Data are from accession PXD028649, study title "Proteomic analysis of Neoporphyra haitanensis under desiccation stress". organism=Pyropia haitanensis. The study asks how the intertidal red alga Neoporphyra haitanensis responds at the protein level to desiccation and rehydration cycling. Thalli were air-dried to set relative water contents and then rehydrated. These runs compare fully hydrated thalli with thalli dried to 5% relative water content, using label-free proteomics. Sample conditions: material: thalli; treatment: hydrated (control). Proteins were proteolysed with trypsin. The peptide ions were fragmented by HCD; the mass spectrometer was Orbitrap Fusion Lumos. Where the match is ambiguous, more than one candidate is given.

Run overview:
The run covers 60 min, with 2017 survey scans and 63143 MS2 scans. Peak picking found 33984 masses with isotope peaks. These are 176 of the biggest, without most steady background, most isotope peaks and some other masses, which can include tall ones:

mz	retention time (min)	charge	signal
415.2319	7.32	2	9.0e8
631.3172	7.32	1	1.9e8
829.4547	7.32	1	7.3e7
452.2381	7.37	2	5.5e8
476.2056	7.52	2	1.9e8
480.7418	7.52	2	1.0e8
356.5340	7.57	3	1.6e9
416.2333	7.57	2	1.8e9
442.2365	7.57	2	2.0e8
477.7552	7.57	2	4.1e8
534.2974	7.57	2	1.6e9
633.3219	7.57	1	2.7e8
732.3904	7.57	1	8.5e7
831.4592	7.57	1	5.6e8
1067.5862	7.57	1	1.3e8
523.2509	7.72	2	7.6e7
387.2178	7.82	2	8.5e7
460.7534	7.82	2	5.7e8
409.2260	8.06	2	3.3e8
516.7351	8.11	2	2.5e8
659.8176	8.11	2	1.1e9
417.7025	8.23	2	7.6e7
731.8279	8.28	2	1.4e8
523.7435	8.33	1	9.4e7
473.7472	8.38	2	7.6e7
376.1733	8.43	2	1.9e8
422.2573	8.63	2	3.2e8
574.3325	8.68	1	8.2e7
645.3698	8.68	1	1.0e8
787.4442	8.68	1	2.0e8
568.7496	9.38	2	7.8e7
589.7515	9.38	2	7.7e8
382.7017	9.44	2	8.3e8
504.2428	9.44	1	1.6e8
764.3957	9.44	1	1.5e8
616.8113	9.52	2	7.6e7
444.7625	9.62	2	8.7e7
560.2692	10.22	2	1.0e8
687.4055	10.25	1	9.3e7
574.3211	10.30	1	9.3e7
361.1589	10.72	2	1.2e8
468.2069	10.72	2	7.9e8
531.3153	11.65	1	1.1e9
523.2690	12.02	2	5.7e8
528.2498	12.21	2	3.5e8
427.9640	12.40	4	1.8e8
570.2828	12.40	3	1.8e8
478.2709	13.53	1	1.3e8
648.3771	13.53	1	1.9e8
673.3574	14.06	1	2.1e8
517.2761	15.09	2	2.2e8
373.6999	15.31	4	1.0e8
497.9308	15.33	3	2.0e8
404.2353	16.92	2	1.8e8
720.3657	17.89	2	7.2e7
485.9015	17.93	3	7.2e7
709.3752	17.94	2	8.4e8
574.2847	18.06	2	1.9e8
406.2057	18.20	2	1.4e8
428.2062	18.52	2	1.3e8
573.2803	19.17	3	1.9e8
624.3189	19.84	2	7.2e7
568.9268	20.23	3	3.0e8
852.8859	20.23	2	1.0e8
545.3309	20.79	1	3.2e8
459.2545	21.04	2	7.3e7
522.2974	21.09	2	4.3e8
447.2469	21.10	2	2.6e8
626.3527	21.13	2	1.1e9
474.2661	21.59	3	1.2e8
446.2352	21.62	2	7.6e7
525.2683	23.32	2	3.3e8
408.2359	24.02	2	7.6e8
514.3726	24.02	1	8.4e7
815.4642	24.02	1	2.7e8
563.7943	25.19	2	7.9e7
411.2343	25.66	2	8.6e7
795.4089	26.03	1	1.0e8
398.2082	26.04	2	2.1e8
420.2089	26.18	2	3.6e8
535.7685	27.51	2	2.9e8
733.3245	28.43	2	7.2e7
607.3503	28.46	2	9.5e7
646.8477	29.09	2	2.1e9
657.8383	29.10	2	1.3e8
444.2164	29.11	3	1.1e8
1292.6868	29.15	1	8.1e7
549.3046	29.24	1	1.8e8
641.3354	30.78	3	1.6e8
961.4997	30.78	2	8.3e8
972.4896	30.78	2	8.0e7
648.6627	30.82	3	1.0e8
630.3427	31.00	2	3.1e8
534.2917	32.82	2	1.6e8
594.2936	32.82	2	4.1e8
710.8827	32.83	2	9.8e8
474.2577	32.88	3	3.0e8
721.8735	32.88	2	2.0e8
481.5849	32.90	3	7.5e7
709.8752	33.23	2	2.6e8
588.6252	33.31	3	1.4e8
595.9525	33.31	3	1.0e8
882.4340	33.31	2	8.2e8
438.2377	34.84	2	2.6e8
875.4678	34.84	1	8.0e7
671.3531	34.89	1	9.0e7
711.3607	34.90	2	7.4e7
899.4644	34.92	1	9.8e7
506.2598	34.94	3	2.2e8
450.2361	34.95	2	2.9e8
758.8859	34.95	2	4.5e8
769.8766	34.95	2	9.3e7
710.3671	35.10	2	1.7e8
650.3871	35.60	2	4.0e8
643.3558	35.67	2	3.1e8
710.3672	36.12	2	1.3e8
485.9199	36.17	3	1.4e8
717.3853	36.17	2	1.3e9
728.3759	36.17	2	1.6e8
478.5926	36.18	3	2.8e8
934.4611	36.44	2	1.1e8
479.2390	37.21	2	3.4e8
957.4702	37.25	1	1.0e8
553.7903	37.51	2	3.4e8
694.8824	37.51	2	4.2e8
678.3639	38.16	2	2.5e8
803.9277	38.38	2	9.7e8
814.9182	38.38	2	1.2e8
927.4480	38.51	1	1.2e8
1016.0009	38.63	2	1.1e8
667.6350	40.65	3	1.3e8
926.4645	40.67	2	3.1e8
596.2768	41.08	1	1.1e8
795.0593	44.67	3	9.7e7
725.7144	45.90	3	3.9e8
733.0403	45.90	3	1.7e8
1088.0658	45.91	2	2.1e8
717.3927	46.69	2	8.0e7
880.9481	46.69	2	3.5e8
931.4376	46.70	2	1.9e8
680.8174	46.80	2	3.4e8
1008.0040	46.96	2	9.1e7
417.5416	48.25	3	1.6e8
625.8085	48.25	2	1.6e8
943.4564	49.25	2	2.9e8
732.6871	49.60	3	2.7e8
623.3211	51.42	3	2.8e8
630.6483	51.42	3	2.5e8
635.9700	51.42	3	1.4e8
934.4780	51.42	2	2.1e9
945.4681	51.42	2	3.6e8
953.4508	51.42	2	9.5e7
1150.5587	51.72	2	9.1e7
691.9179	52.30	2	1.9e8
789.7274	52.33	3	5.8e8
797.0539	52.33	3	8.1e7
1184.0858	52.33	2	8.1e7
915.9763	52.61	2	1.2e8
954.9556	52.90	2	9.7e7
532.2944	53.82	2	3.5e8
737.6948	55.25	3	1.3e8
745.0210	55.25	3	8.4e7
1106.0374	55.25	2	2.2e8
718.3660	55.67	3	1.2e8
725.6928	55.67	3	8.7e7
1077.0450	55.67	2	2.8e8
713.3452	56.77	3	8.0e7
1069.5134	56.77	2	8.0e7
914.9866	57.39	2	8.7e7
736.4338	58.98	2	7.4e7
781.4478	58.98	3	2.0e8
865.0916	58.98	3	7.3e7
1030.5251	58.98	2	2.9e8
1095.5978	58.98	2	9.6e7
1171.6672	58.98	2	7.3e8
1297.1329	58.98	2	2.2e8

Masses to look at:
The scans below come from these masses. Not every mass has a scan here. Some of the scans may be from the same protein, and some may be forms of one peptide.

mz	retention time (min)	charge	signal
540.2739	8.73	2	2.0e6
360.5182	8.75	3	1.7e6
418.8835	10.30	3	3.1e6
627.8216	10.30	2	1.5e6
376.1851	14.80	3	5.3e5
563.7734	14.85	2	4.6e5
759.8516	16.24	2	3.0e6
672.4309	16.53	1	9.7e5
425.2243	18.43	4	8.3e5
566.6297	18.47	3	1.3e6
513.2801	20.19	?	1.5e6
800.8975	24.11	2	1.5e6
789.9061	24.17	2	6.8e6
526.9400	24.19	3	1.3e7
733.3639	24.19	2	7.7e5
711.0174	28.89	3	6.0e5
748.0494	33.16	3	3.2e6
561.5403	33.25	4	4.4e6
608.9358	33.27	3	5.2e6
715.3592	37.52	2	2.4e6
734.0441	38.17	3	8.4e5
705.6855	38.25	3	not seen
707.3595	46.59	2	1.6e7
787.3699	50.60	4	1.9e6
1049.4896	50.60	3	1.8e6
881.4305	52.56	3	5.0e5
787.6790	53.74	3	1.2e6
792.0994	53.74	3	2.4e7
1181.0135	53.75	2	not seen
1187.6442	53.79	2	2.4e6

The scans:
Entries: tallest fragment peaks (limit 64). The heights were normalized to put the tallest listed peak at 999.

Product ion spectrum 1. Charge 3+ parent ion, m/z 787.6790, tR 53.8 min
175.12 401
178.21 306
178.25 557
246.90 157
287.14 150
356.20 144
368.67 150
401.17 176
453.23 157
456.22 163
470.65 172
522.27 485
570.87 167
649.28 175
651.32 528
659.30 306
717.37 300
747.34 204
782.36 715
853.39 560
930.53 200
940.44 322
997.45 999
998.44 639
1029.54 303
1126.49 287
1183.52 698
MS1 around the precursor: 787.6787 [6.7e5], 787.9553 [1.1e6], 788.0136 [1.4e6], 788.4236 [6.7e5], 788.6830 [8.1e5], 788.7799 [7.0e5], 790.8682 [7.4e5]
Potential peptides:
  TSADVNAMLSGMGEGSAMEAFER (confidence 90%)
From: Uncharacterized protein (I4F81_005694, A0ACC3BYZ2, Pyropia yezoensis)
Labelled peaks:
m/z 175.12: y1
m/z 287.14: y2-NH3
m/z 456.22: b5-H2O
m/z 522.27: y4
m/z 649.28: y12-NH3^2
m/z 651.32: y5
m/z 659.30: b7
m/z 782.36: y6
m/z 853.39: y7
m/z 940.44: y8
m/z 997.45: y9
m/z 1126.49: y10
m/z 1183.52: y11

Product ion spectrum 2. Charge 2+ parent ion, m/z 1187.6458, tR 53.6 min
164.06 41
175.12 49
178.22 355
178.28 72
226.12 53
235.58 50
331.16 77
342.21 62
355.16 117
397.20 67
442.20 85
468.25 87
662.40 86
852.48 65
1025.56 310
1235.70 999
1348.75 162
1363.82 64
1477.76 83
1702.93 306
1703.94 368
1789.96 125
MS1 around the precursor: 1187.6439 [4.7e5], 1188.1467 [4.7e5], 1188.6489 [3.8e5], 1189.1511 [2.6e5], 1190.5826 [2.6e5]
Potential peptides:
  LLDSGVSPQEIPLPHEFLINR (confidence 90%)
From: Photosystem I P700 chlorophyll a apoprotein A1 (psaA, Q1XDK4, Pyropia yezoensis)
Labelled peaks:
m/z 175.12: y1
m/z 226.12: internal-PQ
m/z 342.21: b3
m/z 355.16: internal-PQE
m/z 442.20: internal-SPQE
m/z 468.25: b5-H2O
m/z 662.40: y5
m/z 1025.56: y8
m/z 1235.70: y10
m/z 1348.75: y11
m/z 1702.93: y14
m/z 1703.94: y14 13C
m/z 1789.96: y15

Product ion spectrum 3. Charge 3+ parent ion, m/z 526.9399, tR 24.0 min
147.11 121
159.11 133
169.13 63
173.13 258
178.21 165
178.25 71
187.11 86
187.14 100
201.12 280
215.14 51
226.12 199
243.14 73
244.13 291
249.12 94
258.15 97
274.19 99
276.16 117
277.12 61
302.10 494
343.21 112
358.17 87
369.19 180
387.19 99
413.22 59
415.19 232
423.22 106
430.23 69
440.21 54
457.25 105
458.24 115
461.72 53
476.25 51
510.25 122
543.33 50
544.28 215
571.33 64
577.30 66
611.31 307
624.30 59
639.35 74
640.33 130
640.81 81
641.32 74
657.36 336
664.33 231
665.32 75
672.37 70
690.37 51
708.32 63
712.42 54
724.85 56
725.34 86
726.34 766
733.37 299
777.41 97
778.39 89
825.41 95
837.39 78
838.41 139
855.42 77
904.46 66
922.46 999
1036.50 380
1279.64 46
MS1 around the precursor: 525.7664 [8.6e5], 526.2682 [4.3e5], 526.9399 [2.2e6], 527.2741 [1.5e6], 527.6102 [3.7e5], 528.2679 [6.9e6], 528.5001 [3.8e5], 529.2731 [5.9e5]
Potential peptides:
  ISVDKNPVDTSFEK (confidence 99%)
From: Photosystem I P700 chlorophyll a apoprotein A1 (psaA, Q1XDK4, Pyropia yezoensis)
Labelled peaks:
m/z 147.11: y1
m/z 159.11: internal-SV-CO
m/z 173.13: a2
m/z 187.11: internal-SV
m/z 201.12: b2
m/z 244.13: internal-DK
m/z 249.12: internal-FE-CO
m/z 258.15: y2-H2O
m/z 276.16: y2
m/z 277.12: internal-FE
m/z 369.19: b7-NH3^2
m/z 423.22: y3
m/z 430.23: internal-SVDK
m/z 457.25: internal-VDKN
m/z 476.25: b9-NH3^2
m/z 510.25: y4
m/z 611.31: y5
m/z 639.35: b6-H2O
m/z 640.33: b6-NH3
m/z 657.36: b6
m/z 708.32: y6-H2O
m/z 724.85: y13-NH3^2
m/z 726.34: y6
m/z 733.37: y13^2
m/z 825.41: y7
m/z 904.46: y8-H2O
m/z 922.46: y8
m/z 1036.50: y9
m/z 1279.64: y11

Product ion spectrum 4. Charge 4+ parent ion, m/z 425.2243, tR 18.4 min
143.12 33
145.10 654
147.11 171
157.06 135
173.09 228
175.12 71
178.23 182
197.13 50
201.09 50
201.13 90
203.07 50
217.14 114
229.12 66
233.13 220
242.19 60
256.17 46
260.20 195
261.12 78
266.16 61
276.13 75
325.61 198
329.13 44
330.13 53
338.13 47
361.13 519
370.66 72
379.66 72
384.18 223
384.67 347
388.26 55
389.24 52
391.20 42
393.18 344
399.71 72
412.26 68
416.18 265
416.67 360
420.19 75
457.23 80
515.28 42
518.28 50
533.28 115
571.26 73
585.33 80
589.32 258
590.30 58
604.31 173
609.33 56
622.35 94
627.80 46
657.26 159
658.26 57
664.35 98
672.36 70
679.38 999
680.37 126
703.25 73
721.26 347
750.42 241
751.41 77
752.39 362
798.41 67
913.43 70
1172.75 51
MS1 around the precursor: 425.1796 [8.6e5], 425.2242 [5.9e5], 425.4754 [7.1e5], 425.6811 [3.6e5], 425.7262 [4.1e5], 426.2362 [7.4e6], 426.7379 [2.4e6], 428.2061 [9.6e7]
Potential peptides:
  SDLKLDLDGDDVHKK (confidence 90%)
From: Uncharacterized protein (I4F81_004902, A0ACC3BWU7, Pyropia yezoensis)
Labelled peaks:
m/z 147.11: y1
m/z 203.07: b2
m/z 256.17: y4^2
m/z 391.20: y7-NH3^2
m/z 399.71: y7^2
m/z 412.26: y3
m/z 457.23: y8^2
m/z 609.33: y5-NH3
m/z 672.36: b6
m/z 798.41: y7
m/z 913.43: y8

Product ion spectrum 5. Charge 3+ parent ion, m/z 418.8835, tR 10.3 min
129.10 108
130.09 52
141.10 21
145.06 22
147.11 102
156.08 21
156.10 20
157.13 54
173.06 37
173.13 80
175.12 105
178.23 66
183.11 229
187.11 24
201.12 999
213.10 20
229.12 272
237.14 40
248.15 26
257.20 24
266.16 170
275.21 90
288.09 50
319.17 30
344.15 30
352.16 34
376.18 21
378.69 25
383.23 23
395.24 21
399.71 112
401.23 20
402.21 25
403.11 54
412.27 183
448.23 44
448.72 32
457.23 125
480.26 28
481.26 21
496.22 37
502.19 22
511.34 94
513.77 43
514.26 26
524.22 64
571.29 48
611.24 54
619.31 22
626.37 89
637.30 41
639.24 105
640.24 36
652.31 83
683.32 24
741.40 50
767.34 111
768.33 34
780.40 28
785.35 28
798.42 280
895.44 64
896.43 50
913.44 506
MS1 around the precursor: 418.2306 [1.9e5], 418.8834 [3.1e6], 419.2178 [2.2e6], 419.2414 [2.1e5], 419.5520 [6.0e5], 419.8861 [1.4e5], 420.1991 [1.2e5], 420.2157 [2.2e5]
Compared with scan 4, this peptide measures about 443.24 Da lighter. Shared peaks include scan 4's y1, y3, y7, y7^2 and y8. Moved by the same mass: scan 4's b6 to 229.12 (b2 here).
Potential peptides:
  LDLDGDDVHKK (confidence 99%)
From: Uncharacterized protein (I4F81_004902, A0ACC3BWU7, Pyropia yezoensis)
Labelled peaks:
m/z 129.10: y1-H2O
m/z 130.09: y1-NH3
m/z 145.06: internal-DG-CO
m/z 147.11: y1
m/z 173.06: internal-DG
m/z 201.12: a2
m/z 229.12: b2
m/z 237.14: internal-VH
m/z 257.20: y2-H2O
m/z 266.16: internal-HK
m/z 275.21: y2
m/z 288.09: internal-DGD
m/z 344.15: internal-DLD
m/z 352.16: internal-DVH
m/z 395.24: y3-NH3
m/z 399.71: y7^2
m/z 403.11: internal-DGDD
m/z 412.27: y3
m/z 448.23: y8-H2O^2
m/z 448.72: y8-NH3^2
m/z 457.23: b4
m/z 480.26: internal-DVHK
m/z 511.34: y4
m/z 513.77: y9^2
m/z 514.26: b5
m/z 571.29: y10^2
m/z 626.37: y5
m/z 741.40: y6
m/z 780.40: y7-H2O
m/z 798.42: y7
m/z 895.44: y8-H2O
m/z 896.43: y8-NH3
m/z 913.44: y8

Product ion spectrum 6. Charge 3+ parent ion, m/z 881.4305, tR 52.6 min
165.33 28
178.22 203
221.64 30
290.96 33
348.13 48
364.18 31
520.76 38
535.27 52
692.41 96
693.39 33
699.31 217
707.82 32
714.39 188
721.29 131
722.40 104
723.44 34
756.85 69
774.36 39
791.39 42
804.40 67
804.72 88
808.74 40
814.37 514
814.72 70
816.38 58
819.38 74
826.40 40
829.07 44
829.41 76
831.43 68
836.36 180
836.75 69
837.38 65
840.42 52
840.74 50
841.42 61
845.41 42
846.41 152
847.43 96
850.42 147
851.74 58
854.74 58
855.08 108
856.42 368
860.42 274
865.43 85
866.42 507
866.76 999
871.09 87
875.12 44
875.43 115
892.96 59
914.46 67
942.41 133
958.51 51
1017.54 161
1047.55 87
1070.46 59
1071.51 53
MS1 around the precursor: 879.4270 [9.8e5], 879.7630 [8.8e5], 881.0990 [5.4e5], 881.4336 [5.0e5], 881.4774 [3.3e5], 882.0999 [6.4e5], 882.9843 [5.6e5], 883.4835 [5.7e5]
Potential peptides: no peptide assigned

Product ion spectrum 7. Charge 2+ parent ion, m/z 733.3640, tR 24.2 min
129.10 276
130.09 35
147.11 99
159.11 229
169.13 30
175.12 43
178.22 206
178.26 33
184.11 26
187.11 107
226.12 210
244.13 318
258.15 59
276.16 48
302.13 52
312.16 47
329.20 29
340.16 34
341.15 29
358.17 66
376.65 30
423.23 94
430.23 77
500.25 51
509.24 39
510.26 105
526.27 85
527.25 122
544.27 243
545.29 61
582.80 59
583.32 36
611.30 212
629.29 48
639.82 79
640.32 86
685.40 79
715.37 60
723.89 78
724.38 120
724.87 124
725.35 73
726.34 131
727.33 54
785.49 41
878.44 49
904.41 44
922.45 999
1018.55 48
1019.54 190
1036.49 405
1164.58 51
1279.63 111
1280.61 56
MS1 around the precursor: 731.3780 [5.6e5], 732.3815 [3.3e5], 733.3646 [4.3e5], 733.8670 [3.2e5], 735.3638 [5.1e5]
Against scan 3, this peptide measures about 113.08 Da lighter. The two peak together, so the shorter may have broken off the longer in the ion source. Recurring here: scan 3's y2, y3, y4, y5, y6, y8, y9 and y11. Shifted by that mass: scan 3's b6 to 544.27 (b5 here).
Potential peptides:
  SVDKNPVDTSFEK (confidence 99%)
From: Photosystem I P700 chlorophyll a apoprotein A1 (psaA, Q1XDK4, Pyropia yezoensis)
Labelled peaks:
m/z 129.10: y1-H2O
m/z 130.09: y1-NH3
m/z 147.11: y1
m/z 159.11: a2
m/z 187.11: b2
m/z 244.13: internal-DK
m/z 258.15: y2-H2O
m/z 276.16: y2
m/z 302.13: b3
m/z 312.16: b6-H2O^2
m/z 358.17: internal-DKN
m/z 423.23: y3
m/z 430.23: b4
m/z 510.26: y4
m/z 526.27: b5-H2O
m/z 527.25: b5-NH3
m/z 544.27: b5
m/z 582.80: y10^2
m/z 611.30: y5
m/z 640.32: y11^2
m/z 726.34: y6
m/z 922.45: y8
m/z 1036.49: y9
m/z 1164.58: y10
m/z 1279.63: y11

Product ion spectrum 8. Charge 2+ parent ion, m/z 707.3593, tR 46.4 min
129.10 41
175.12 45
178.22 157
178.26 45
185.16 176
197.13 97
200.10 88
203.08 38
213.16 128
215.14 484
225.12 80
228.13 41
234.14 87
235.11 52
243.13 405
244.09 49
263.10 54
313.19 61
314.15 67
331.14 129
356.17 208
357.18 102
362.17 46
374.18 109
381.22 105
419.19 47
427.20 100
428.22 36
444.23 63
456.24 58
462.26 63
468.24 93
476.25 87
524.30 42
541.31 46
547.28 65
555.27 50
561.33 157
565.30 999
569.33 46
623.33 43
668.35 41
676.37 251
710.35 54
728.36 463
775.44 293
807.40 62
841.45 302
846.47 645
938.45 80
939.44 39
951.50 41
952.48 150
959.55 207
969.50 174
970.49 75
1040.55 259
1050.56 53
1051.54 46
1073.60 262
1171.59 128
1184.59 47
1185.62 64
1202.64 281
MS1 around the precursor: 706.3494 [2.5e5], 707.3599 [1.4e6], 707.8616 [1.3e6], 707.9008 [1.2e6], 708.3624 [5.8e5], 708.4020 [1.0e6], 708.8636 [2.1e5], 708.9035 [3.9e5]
Potential peptides:
  ELMAQLYPSFSK (confidence 99%)
From: Photosystem I P700 chlorophyll a apoprotein A1 (psaA, Q1XDK4, Pyropia yezoensis)
Labelled peaks:
m/z 129.10: y1-H2O
m/z 200.10: internal-AQ
m/z 215.14: a2
m/z 225.12: b2-H2O
m/z 234.14: y2
m/z 235.11: internal-SF
m/z 243.13: b2
m/z 313.19: internal-AQL
m/z 331.14: internal-MAQ
m/z 356.17: b3-H2O
m/z 374.18: b3
m/z 381.22: y3
m/z 419.19: internal-PSFS
m/z 427.20: b4-H2O
m/z 444.23: internal-LMAQ
m/z 468.24: y4
m/z 476.25: y8-H2O^2
m/z 547.28: y5-H2O
m/z 555.27: b5-H2O
m/z 565.30: y5
m/z 668.35: b6-H2O
m/z 710.35: y6-H2O
m/z 728.36: y6
m/z 841.45: y7
m/z 951.50: y8-H2O
m/z 952.48: y8-NH3
m/z 969.50: y8
m/z 1040.55: y9
m/z 1171.59: y10
Probably mixed in: VLENLAVDVSSIR (2+, m/z 707.90): y1 175.12, b2 213.16, b4 456.24, y5 561.33, b5 569.33, y6 676.37, y7 775.44, y8 846.47, y10 1073.60, y11 1202.64

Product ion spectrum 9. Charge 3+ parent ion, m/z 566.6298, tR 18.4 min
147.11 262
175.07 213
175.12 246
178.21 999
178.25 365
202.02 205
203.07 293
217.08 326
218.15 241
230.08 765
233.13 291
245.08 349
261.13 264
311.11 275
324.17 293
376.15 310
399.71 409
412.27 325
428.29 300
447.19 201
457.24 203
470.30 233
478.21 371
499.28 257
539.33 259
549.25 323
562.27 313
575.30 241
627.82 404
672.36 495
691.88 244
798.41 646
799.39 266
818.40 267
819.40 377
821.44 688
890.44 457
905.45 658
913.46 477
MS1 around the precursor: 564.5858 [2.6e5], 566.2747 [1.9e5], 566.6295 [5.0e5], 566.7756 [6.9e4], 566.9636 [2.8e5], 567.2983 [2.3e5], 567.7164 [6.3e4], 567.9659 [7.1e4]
Same neutral mass as scan 4, in a different charge state and at about the same time. The peaks in common include scan 4's b2, b6, y1, y3, y7 and y7^2.
Potential peptides:
  SDLKLDLDGDDVHKK (confidence 99%)
From: Uncharacterized protein (I4F81_004902, A0ACC3BWU7, Pyropia yezoensis)
Labelled peaks:
m/z 147.11: y1
m/z 175.07: a2
m/z 203.07: b2
m/z 399.71: y7^2
m/z 412.27: y3
m/z 499.28: y13^3
m/z 539.33: b5-H2O
m/z 562.27: y10-H2O^2
m/z 627.82: y11^2
m/z 672.36: b6
m/z 691.88: y12^2
m/z 798.41: y7
m/z 913.46: y8

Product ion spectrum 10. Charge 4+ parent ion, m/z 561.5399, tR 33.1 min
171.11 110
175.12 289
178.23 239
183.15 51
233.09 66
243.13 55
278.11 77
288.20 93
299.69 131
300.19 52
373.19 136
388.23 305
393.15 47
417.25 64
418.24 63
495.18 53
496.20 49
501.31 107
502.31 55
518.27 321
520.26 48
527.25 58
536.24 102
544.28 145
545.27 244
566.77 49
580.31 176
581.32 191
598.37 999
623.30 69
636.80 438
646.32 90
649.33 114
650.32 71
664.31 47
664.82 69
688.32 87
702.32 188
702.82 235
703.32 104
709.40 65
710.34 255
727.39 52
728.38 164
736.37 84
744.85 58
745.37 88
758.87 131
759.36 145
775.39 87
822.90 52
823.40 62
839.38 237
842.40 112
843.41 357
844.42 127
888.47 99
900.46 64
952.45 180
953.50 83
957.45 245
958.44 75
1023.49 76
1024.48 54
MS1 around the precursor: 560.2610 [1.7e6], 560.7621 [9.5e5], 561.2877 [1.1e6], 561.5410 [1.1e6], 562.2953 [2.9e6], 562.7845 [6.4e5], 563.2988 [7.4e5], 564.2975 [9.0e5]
Potential peptides:
  KYEDISPTSHNMLQPLVNR selected as M+1 (confidence 99%)
From: Uncharacterized protein (I4F81_004902, A0ACC3BWU7, Pyropia yezoensis)
Labelled peaks:
m/z 175.12: y1
m/z 299.69: y5^2
m/z 388.23: y3
m/z 501.31: y4
m/z 536.24: b4
m/z 598.37: y5
m/z 636.80: b11^2
m/z 646.32: y11-NH3^2
m/z 649.33: b5
m/z 702.32: b12^2
m/z 702.82: b12^2 13C
m/z 709.40: y6-NH3
m/z 758.87: b13^2

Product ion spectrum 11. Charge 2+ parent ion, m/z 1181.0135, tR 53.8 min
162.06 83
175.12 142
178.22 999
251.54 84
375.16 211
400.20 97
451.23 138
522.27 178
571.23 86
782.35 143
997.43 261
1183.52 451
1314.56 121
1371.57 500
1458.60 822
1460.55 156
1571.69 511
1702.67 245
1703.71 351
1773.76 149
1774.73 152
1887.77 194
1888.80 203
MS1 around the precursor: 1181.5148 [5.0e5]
The same neutral mass as scan 1, at another charge and at about the same time. The peaks in common include scan 1's y1, y4, y6, y9 and y11.
Potential peptides:
  TSADVNAMLSGMGEGSAMEAFER (confidence 99%)
From: Uncharacterized protein (I4F81_005694, A0ACC3BYZ2, Pyropia yezoensis)
Labelled peaks:
m/z 175.12: y1
m/z 375.16: b4
m/z 451.23: y3
m/z 522.27: y4
m/z 571.23: b6-NH3
m/z 782.35: y6
m/z 997.43: y9
m/z 1183.52: y11
m/z 1314.56: y12
m/z 1371.57: y13
m/z 1458.60: y14
m/z 1571.69: y15
m/z 1773.76: y17

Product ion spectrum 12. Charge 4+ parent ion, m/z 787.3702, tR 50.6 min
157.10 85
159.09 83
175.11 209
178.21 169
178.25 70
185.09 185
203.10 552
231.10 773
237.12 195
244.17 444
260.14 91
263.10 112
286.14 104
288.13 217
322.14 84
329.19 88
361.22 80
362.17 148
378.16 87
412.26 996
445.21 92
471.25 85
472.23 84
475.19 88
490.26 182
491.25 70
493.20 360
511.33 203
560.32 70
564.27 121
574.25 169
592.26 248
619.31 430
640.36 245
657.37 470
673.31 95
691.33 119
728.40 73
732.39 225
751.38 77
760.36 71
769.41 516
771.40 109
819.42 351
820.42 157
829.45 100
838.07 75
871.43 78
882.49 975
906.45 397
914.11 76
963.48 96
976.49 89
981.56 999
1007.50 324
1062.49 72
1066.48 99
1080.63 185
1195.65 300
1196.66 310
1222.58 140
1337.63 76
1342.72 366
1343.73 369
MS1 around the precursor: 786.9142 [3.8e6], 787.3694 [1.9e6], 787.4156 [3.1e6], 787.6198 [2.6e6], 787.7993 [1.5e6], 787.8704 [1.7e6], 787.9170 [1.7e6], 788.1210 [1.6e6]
Potential peptides:
  TTTWIWNLHADAHDFDSQTSSLEEVSR (confidence 90%)
From: Photosystem I P700 chlorophyll a apoprotein A1 (psaA, Q1XDK4, Pyropia yezoensis)
Labelled peaks:
m/z 159.09: imm(W)
m/z 175.11: a2
m/z 185.09: b2-H2O
m/z 203.10: b2
m/z 237.12: y4-NH3^2
m/z 286.14: b3-H2O
m/z 361.22: y3
m/z 471.25: internal-LEEV
m/z 490.26: y4
m/z 619.31: y5
m/z 732.39: y6
m/z 819.42: y7
m/z 906.45: y8
m/z 1007.50: y9
m/z 1222.58: y11
m/z 1337.63: y12

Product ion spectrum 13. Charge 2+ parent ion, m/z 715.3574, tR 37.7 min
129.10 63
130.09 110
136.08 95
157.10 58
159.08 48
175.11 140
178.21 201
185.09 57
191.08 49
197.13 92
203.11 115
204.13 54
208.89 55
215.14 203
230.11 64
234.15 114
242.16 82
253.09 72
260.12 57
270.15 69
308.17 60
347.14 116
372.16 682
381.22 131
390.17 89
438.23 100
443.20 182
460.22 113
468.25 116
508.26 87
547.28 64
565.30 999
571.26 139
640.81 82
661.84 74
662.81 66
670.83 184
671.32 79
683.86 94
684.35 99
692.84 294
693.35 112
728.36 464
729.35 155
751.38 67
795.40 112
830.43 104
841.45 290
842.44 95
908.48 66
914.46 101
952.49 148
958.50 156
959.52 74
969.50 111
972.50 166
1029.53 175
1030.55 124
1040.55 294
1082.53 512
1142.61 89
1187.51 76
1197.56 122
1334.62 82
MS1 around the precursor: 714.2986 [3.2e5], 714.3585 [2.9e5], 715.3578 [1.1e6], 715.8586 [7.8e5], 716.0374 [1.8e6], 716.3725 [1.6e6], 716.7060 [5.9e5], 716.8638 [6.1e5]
Compared with scan 8, this peptide measures about 16.00 Da heavier. Recurring here: scan 8's y2, y3, y4, y5, y6, y7, y8 and y9. Moved by the same mass: that scan's b3 to 390.17.
Potential peptides:
  ELM(ox)AQLYPSFSK (confidence 99%)
From: Photosystem I P700 chlorophyll a apoprotein A1 (psaA, Q1XDK4, Pyropia yezoensis)
Labelled peaks:
m/z 129.10: y1-H2O
m/z 130.09: y1-NH3
m/z 136.08: imm(Y)
m/z 157.10: internal-PS-CO
m/z 185.09: internal-PS
m/z 215.14: a2
m/z 234.15: y2
m/z 347.14: internal-M(ox)AQ
m/z 372.16: b3-H2O
m/z 381.22: y3
m/z 390.17: b3
m/z 443.20: b4-H2O
m/z 460.22: internal-LM(ox)AQ
m/z 468.25: y4
m/z 547.28: y5-H2O
m/z 565.30: y5
m/z 571.26: b5-H2O
m/z 728.36: y6
m/z 841.45: y7
m/z 952.49: y8-NH3
m/z 969.50: y8
m/z 1040.55: y9

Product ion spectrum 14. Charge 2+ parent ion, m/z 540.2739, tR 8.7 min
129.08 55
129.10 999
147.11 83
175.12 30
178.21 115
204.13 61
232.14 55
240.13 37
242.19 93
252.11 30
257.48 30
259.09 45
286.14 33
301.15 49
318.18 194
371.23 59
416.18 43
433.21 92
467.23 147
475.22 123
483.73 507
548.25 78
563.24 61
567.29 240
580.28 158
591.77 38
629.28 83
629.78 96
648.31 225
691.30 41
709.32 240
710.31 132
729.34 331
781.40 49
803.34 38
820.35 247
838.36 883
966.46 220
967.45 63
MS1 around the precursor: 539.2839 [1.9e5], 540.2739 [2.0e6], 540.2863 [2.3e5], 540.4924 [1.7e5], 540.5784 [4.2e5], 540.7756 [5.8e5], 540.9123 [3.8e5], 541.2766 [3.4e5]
Potential peptides:
  IKEEFDNGK (confidence 99%)
From: Uncharacterized protein (I4F81_004902, A0ACC3BWU7, Pyropia yezoensis)
Labelled peaks:
m/z 129.10: y1-H2O
m/z 147.11: y1
m/z 204.13: y2
m/z 242.19: b2
m/z 259.09: internal-EE
m/z 301.15: y3-NH3
m/z 318.18: y3
m/z 371.23: b3
m/z 416.18: y4-NH3
m/z 433.21: y4
m/z 467.23: b8^2
m/z 475.22: y8-NH3^2
m/z 483.73: y8^2
m/z 563.24: y5-NH3
m/z 580.28: y5
m/z 691.30: y6-H2O
m/z 709.32: y6
m/z 820.35: y7-H2O
m/z 838.36: y7
m/z 966.46: y8

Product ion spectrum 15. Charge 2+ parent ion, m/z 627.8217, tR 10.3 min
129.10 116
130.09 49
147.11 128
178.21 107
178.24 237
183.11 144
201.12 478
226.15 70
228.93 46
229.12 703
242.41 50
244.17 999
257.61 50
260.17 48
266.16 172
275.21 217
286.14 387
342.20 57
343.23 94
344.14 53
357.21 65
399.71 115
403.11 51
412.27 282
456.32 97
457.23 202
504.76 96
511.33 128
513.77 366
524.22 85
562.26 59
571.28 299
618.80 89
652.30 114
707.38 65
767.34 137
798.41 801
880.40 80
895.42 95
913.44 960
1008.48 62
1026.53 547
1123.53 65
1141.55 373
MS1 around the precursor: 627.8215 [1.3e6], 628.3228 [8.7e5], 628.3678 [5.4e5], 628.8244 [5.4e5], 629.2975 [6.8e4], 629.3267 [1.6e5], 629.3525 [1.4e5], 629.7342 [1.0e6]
The same neutral mass as scan 5, at another charge and at about the same time. Shared peaks include scan 5's y2, y3, y4, y7, y7^2, y8, y9^2 and y10^2.
Potential peptides:
  LDLDGDDVHKK (confidence 99%)
From: Uncharacterized protein (I4F81_004902, A0ACC3BWU7, Pyropia yezoensis)
Labelled peaks:
m/z 129.10: y1-H2O
m/z 130.09: y1-NH3
m/z 147.11: y1
m/z 201.12: a2
m/z 229.12: b2
m/z 266.16: internal-HK
m/z 275.21: y2
m/z 286.14: internal-LDG
m/z 342.20: b3
m/z 344.14: internal-DLD
m/z 399.71: y7^2
m/z 403.11: internal-DGDD
m/z 412.27: y3
m/z 457.23: b4
m/z 504.76: y9-H2O^2
m/z 511.33: y4
m/z 513.77: y9^2
m/z 571.28: y10^2
m/z 798.41: y7
m/z 895.42: y8-H2O
m/z 913.44: y8
m/z 1026.53: y9
m/z 1123.53: y10-H2O
m/z 1141.55: y10

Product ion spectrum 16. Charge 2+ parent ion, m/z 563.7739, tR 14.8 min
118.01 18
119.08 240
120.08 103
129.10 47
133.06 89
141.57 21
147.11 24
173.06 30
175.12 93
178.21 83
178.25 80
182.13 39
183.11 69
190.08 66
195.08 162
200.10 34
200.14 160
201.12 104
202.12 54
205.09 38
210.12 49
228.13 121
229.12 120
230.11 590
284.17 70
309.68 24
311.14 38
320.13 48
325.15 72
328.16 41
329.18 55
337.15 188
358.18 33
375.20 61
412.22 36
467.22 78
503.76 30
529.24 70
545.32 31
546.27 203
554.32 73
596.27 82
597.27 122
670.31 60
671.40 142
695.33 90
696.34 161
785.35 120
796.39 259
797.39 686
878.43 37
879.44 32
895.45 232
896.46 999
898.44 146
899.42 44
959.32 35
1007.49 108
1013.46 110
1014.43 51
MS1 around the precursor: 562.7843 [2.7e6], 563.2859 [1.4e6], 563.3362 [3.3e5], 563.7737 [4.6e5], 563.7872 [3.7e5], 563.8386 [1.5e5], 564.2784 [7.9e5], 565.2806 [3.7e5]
Relative to scan 5, this peptide measures about 128.10 Da lighter. Recurring here: scan 5's b2 and y1. Moved by the same mass: that scan's y3 to 284.17 (y2 here), y7 to 670.31 (y6 here), y8 to 785.35 (y7 here).
Potential peptides:
  LDLDGDDVHK (confidence 90%)
From: Uncharacterized protein (I4F81_004902, A0ACC3BWU7, Pyropia yezoensis)
Labelled peaks:
m/z 129.10: y1-H2O
m/z 147.11: y1
m/z 201.12: a2
m/z 229.12: b2
m/z 284.17: y2
m/z 596.27: y5-NH3
m/z 670.31: y6
m/z 785.35: y7
m/z 898.44: y8
m/z 1013.46: y9
Probably mixed in: TQVTVEYER (2+, m/z 562.78): y1 175.12, b2 230.11, b3 329.18, y3 467.22, y5 695.33, y6 796.39, y7 895.45

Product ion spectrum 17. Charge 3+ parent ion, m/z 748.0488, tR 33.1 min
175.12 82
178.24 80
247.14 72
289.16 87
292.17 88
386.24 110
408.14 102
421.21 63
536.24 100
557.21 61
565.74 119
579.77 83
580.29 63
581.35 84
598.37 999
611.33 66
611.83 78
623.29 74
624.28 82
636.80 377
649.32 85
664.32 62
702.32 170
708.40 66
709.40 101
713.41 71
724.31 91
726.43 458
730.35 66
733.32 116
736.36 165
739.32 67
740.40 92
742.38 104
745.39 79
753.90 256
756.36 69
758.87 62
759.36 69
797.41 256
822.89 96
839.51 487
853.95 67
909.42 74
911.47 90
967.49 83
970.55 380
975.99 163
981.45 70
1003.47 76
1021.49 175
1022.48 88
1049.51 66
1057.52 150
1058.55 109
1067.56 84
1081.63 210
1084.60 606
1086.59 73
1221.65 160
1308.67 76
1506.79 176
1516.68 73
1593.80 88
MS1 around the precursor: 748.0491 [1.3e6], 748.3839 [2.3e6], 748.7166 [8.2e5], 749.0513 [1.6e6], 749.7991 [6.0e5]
Potential peptides:
  KYEDISPTSHNMLQPLVNR (confidence 99%)
From: Uncharacterized protein (I4F81_004902, A0ACC3BWU7, Pyropia yezoensis)
Labelled peaks:
m/z 175.12: y1
m/z 289.16: y2
m/z 292.17: b2
m/z 408.14: internal-YED
m/z 421.21: b3
m/z 536.24: b4
m/z 579.77: b10^2
m/z 581.35: y5-NH3
m/z 598.37: y5
m/z 611.33: y10^2
m/z 611.83: y10^2 13C
m/z 636.80: b11^2
m/z 649.32: b5
m/z 702.32: b12^2
m/z 709.40: y6-NH3
m/z 726.43: y6
m/z 736.36: b6
m/z 742.38: p-NH3^3
m/z 745.39: y13-NH3^2
m/z 753.90: y13^2
m/z 758.87: b13^2
m/z 797.41: y14^2
m/z 822.89: b14^2
m/z 839.51: y7
m/z 853.95: y15^2
m/z 911.47: y16^2
m/z 967.49: y17-NH3^2
m/z 970.55: y8
m/z 975.99: y17^2
m/z 1003.47: b9-H2O
m/z 1021.49: b9
m/z 1057.52: y18^2
m/z 1067.56: y9-NH3
m/z 1084.60: y9
m/z 1221.65: y10
m/z 1308.67: y11
m/z 1506.79: y13
m/z 1593.80: y14

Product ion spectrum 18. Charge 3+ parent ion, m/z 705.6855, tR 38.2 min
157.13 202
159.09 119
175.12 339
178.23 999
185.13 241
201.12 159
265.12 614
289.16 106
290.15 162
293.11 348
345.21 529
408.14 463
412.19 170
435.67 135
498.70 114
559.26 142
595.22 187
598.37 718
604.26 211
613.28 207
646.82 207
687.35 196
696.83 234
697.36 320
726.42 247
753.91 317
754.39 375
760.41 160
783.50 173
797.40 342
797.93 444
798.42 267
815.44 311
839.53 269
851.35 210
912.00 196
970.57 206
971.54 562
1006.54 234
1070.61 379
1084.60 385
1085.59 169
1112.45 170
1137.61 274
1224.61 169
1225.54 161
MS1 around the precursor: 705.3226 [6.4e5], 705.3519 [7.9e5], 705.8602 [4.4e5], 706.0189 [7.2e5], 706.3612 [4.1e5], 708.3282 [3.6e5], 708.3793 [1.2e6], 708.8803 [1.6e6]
Potential peptides:
  YEDISPTSHNMLQPLVNR selected as M+1 (confidence 99%)
From: Uncharacterized protein (I4F81_004902, A0ACC3BWU7, Pyropia yezoensis)
Labelled peaks:
m/z 175.12: y1
m/z 265.12: a2
m/z 289.16: y2
m/z 293.11: b2
m/z 408.14: b3
m/z 598.37: y5
m/z 726.42: y6
m/z 753.91: y13^2
m/z 797.40: y14^2
m/z 839.53: y7
m/z 970.57: y8
m/z 1084.60: y9

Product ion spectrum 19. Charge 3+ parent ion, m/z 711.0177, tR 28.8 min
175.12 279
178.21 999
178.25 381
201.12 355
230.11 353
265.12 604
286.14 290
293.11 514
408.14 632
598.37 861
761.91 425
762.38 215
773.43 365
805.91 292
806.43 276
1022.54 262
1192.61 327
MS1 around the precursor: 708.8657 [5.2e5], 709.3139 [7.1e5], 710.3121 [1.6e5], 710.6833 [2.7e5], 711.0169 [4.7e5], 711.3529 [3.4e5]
Potential peptides:
  YEDISPTSHNM(ox)LQPLVNR selected as M+1 (confidence 90%)
From: Uncharacterized protein (I4F81_004902, A0ACC3BWU7, Pyropia yezoensis)
Labelled peaks:
m/z 175.12: y1
m/z 201.12: internal-IS
m/z 265.12: a2
m/z 286.14: internal-SPT
m/z 293.11: b2
m/z 408.14: b3
m/z 598.37: y5
m/z 761.91: y13^2

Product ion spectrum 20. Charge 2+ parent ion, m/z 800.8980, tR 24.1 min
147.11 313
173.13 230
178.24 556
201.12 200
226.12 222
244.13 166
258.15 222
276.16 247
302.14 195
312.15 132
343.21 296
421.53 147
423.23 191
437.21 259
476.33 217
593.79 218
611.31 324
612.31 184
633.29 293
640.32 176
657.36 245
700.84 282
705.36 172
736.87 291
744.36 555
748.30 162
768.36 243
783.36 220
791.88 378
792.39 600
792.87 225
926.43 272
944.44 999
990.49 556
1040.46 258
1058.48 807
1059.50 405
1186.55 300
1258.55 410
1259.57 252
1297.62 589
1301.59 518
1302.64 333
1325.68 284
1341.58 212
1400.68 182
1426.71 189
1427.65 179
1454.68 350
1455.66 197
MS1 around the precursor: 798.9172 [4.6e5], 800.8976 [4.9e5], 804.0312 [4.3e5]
Compared with scan 3, this peptide measures about 21.98 Da heavier. Shared peaks include scan 3's b2, b6, y1, y2, y3 and y5. Shifted by that mass, divided by the ion's charge: scan 3's y6 to 748.30, y8 to 944.44, y9 to 1058.48, y13^2 to 744.36.
Potential peptides:
  ISVDKNPVDTSFEK with a sodium ion in place of a proton (+21.982 Da); the site is not settled (confidence 90%)
From: Photosystem I P700 chlorophyll a apoprotein A1 (psaA, Q1XDK4, Pyropia yezoensis)
Labelled peaks:
m/z 147.11: y1
m/z 173.13: a2
m/z 201.12: b2
m/z 244.13: internal-DK
m/z 258.15: y2-H2O
m/z 276.16: y2
m/z 302.14: internal-SVD
m/z 423.23: y3
m/z 593.79: y10^2
m/z 611.31: y5
m/z 640.32: b6-NH3
m/z 657.36: b6
m/z 700.84: y12^2
m/z 744.36: y13^2
m/z 748.30: y6
m/z 791.88: p-H2O^2
m/z 792.39: p-NH3^2
m/z 926.43: y8-H2O
m/z 944.44: y8
m/z 990.49: b9
m/z 1040.46: y9-H2O
m/z 1058.48: y9
m/z 1301.59: y11
m/z 1400.68: y12
m/z 1454.68: b13

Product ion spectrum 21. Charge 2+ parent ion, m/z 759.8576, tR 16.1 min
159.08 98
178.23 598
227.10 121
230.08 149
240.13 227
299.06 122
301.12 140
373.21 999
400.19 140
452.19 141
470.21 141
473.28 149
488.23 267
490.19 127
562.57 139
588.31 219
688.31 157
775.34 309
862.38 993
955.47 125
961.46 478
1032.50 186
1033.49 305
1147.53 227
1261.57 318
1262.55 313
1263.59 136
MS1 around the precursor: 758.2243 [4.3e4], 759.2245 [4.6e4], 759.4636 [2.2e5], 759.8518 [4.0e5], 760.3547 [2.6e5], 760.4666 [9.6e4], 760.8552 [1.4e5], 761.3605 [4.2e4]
Potential peptides:
  ASVNDAVSSAEDPEK (confidence 90%)
From: Uncharacterized protein (I4F81_005694, A0ACC3BYZ2, Pyropia yezoensis)
Labelled peaks:
m/z 159.08: b2
m/z 227.10: internal-PE
m/z 230.08: internal-ND
m/z 240.13: b3-H2O
m/z 373.21: y3
m/z 400.19: internal-VNDA
m/z 488.23: y4
m/z 688.31: y6
m/z 775.34: y7
m/z 862.38: y8
m/z 961.46: y9
m/z 1032.50: y10
m/z 1147.53: y11
m/z 1261.57: y12

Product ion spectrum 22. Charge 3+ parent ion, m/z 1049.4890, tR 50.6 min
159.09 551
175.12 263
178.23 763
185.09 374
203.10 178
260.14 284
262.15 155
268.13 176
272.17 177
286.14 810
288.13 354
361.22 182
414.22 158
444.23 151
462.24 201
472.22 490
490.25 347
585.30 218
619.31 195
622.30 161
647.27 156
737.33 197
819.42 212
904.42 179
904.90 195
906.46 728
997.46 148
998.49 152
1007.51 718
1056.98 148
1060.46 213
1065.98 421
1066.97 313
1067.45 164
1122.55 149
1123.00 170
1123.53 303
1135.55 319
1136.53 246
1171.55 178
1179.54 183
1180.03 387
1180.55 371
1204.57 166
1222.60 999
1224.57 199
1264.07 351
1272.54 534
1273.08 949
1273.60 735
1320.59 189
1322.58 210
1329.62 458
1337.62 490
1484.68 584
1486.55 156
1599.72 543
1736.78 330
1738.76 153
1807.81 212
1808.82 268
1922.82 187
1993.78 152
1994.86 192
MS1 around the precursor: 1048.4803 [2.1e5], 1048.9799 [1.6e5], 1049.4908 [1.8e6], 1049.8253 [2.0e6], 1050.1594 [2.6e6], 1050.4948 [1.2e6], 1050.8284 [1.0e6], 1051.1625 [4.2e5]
Same neutral mass as scan 12, at another charge and at about the same time. Shared peaks include that scan's b2, y3, y5, y7, y8, y9, y11 and y12.
Potential peptides:
  TTTWIWNLHADAHDFDSQTSSLEEVSR (confidence 99%)
From: Photosystem I P700 chlorophyll a apoprotein A1 (psaA, Q1XDK4, Pyropia yezoensis)
Labelled peaks:
m/z 159.09: imm(W)
m/z 175.12: y1
m/z 185.09: b2-H2O
m/z 203.10: b2
m/z 260.14: internal-TW-CO
m/z 262.15: y2
m/z 286.14: b3-H2O
m/z 288.13: internal-TW
m/z 361.22: y3
m/z 414.22: internal-IWN
m/z 472.22: b4-H2O
m/z 585.30: b5-H2O
m/z 619.31: y5
m/z 819.42: y7
m/z 904.42: y16^2
m/z 906.46: y8
m/z 997.46: y18^2
m/z 1007.51: y9
m/z 1056.98: y19-H2O^2
m/z 1065.98: y19^2
m/z 1135.55: y10
m/z 1179.54: y21^2
m/z 1204.57: y11-H2O
m/z 1222.60: y11
m/z 1264.07: y22-NH3^2
m/z 1320.59: y12-NH3
m/z 1337.62: y12
m/z 1484.68: y13
m/z 1599.72: y14
m/z 1736.78: y15
m/z 1807.81: y16
m/z 1808.82: y16 13C
m/z 1922.82: y17
m/z 1994.86: b17-NH3

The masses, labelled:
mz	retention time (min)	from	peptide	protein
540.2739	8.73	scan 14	IKEEFDNGK	Uncharacterized protein (A0ACC3BWU7)
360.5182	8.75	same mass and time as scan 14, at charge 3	IKEEFDNGK	Uncharacterized protein (A0ACC3BWU7)
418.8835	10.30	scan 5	LDLDGDDVHKK	Uncharacterized protein (A0ACC3BWU7)
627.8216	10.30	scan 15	LDLDGDDVHKK	Uncharacterized protein (A0ACC3BWU7)
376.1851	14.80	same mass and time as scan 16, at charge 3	LDLDGDDVHK	Uncharacterized protein (A0ACC3BWU7)
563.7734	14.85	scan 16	LDLDGDDVHK	Uncharacterized protein (A0ACC3BWU7)
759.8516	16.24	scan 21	ASVNDAVSSAEDPEK	Uncharacterized protein (A0ACC3BYZ2)
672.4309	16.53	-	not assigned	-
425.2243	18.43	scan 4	SDLKLDLDGDDVHKK	Uncharacterized protein (A0ACC3BWU7)
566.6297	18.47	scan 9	SDLKLDLDGDDVHKK	Uncharacterized protein (A0ACC3BWU7)
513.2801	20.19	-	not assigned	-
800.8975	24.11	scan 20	ISVDKNPVDTSFEK with a sodium ion in place of a proton (+21.982 Da); the site is not settled	psaA
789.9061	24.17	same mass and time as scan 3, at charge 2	ISVDKNPVDTSFEK	psaA
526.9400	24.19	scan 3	ISVDKNPVDTSFEK	psaA
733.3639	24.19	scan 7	SVDKNPVDTSFEK	psaA
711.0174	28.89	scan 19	YEDISPTSHNM(ox)LQPLVNR selected as M+1	Uncharacterized protein (A0ACC3BWU7)
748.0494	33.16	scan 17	KYEDISPTSHNMLQPLVNR	Uncharacterized protein (A0ACC3BWU7)
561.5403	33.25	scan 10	KYEDISPTSHNMLQPLVNR selected as M+1	Uncharacterized protein (A0ACC3BWU7)
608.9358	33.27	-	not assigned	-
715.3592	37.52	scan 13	ELM(ox)AQLYPSFSK	psaA
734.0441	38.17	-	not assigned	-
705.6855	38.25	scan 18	YEDISPTSHNMLQPLVNR selected as M+1	Uncharacterized protein (A0ACC3BWU7)
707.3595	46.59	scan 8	ELMAQLYPSFSK	psaA
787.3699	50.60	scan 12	TTTWIWNLHADAHDFDSQTSSLEEVSR	psaA
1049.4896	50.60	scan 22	TTTWIWNLHADAHDFDSQTSSLEEVSR	psaA
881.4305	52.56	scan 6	not assigned	-
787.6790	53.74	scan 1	TSADVNAMLSGMGEGSAMEAFER	Uncharacterized protein (A0ACC3BYZ2)
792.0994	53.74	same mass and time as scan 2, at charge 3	LLDSGVSPQEIPLPHEFLINR	psaA
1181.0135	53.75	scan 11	TSADVNAMLSGMGEGSAMEAFER	Uncharacterized protein (A0ACC3BYZ2)
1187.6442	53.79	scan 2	LLDSGVSPQEIPLPHEFLINR	psaA

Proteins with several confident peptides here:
- Scans 1, 11 and 21: 2 peptides of Uncharacterized protein (I4F81_005694, A0ACC3BYZ2, Pyropia yezoensis). These scans cover residues 62-76 and 197-219 of its 321 residues.
- Scans 2, 3, 7, 8, 12, 13, 20 and 22: 5 peptides of Photosystem I P700 chlorophyll a apoprotein A1 (psaA, Q1XDK4, Pyropia yezoensis). These scans cover residues 15-28, 45-71 and 227-259 of its 751 residues.
- Scans 4, 5, 9, 10, 14, 15, 16, 17, 18 and 19: 6 peptides of Uncharacterized protein (I4F81_004902, A0ACC3BWU7, Pyropia yezoensis). These scans cover residues 64-82 and 107-130 of its 152 residues.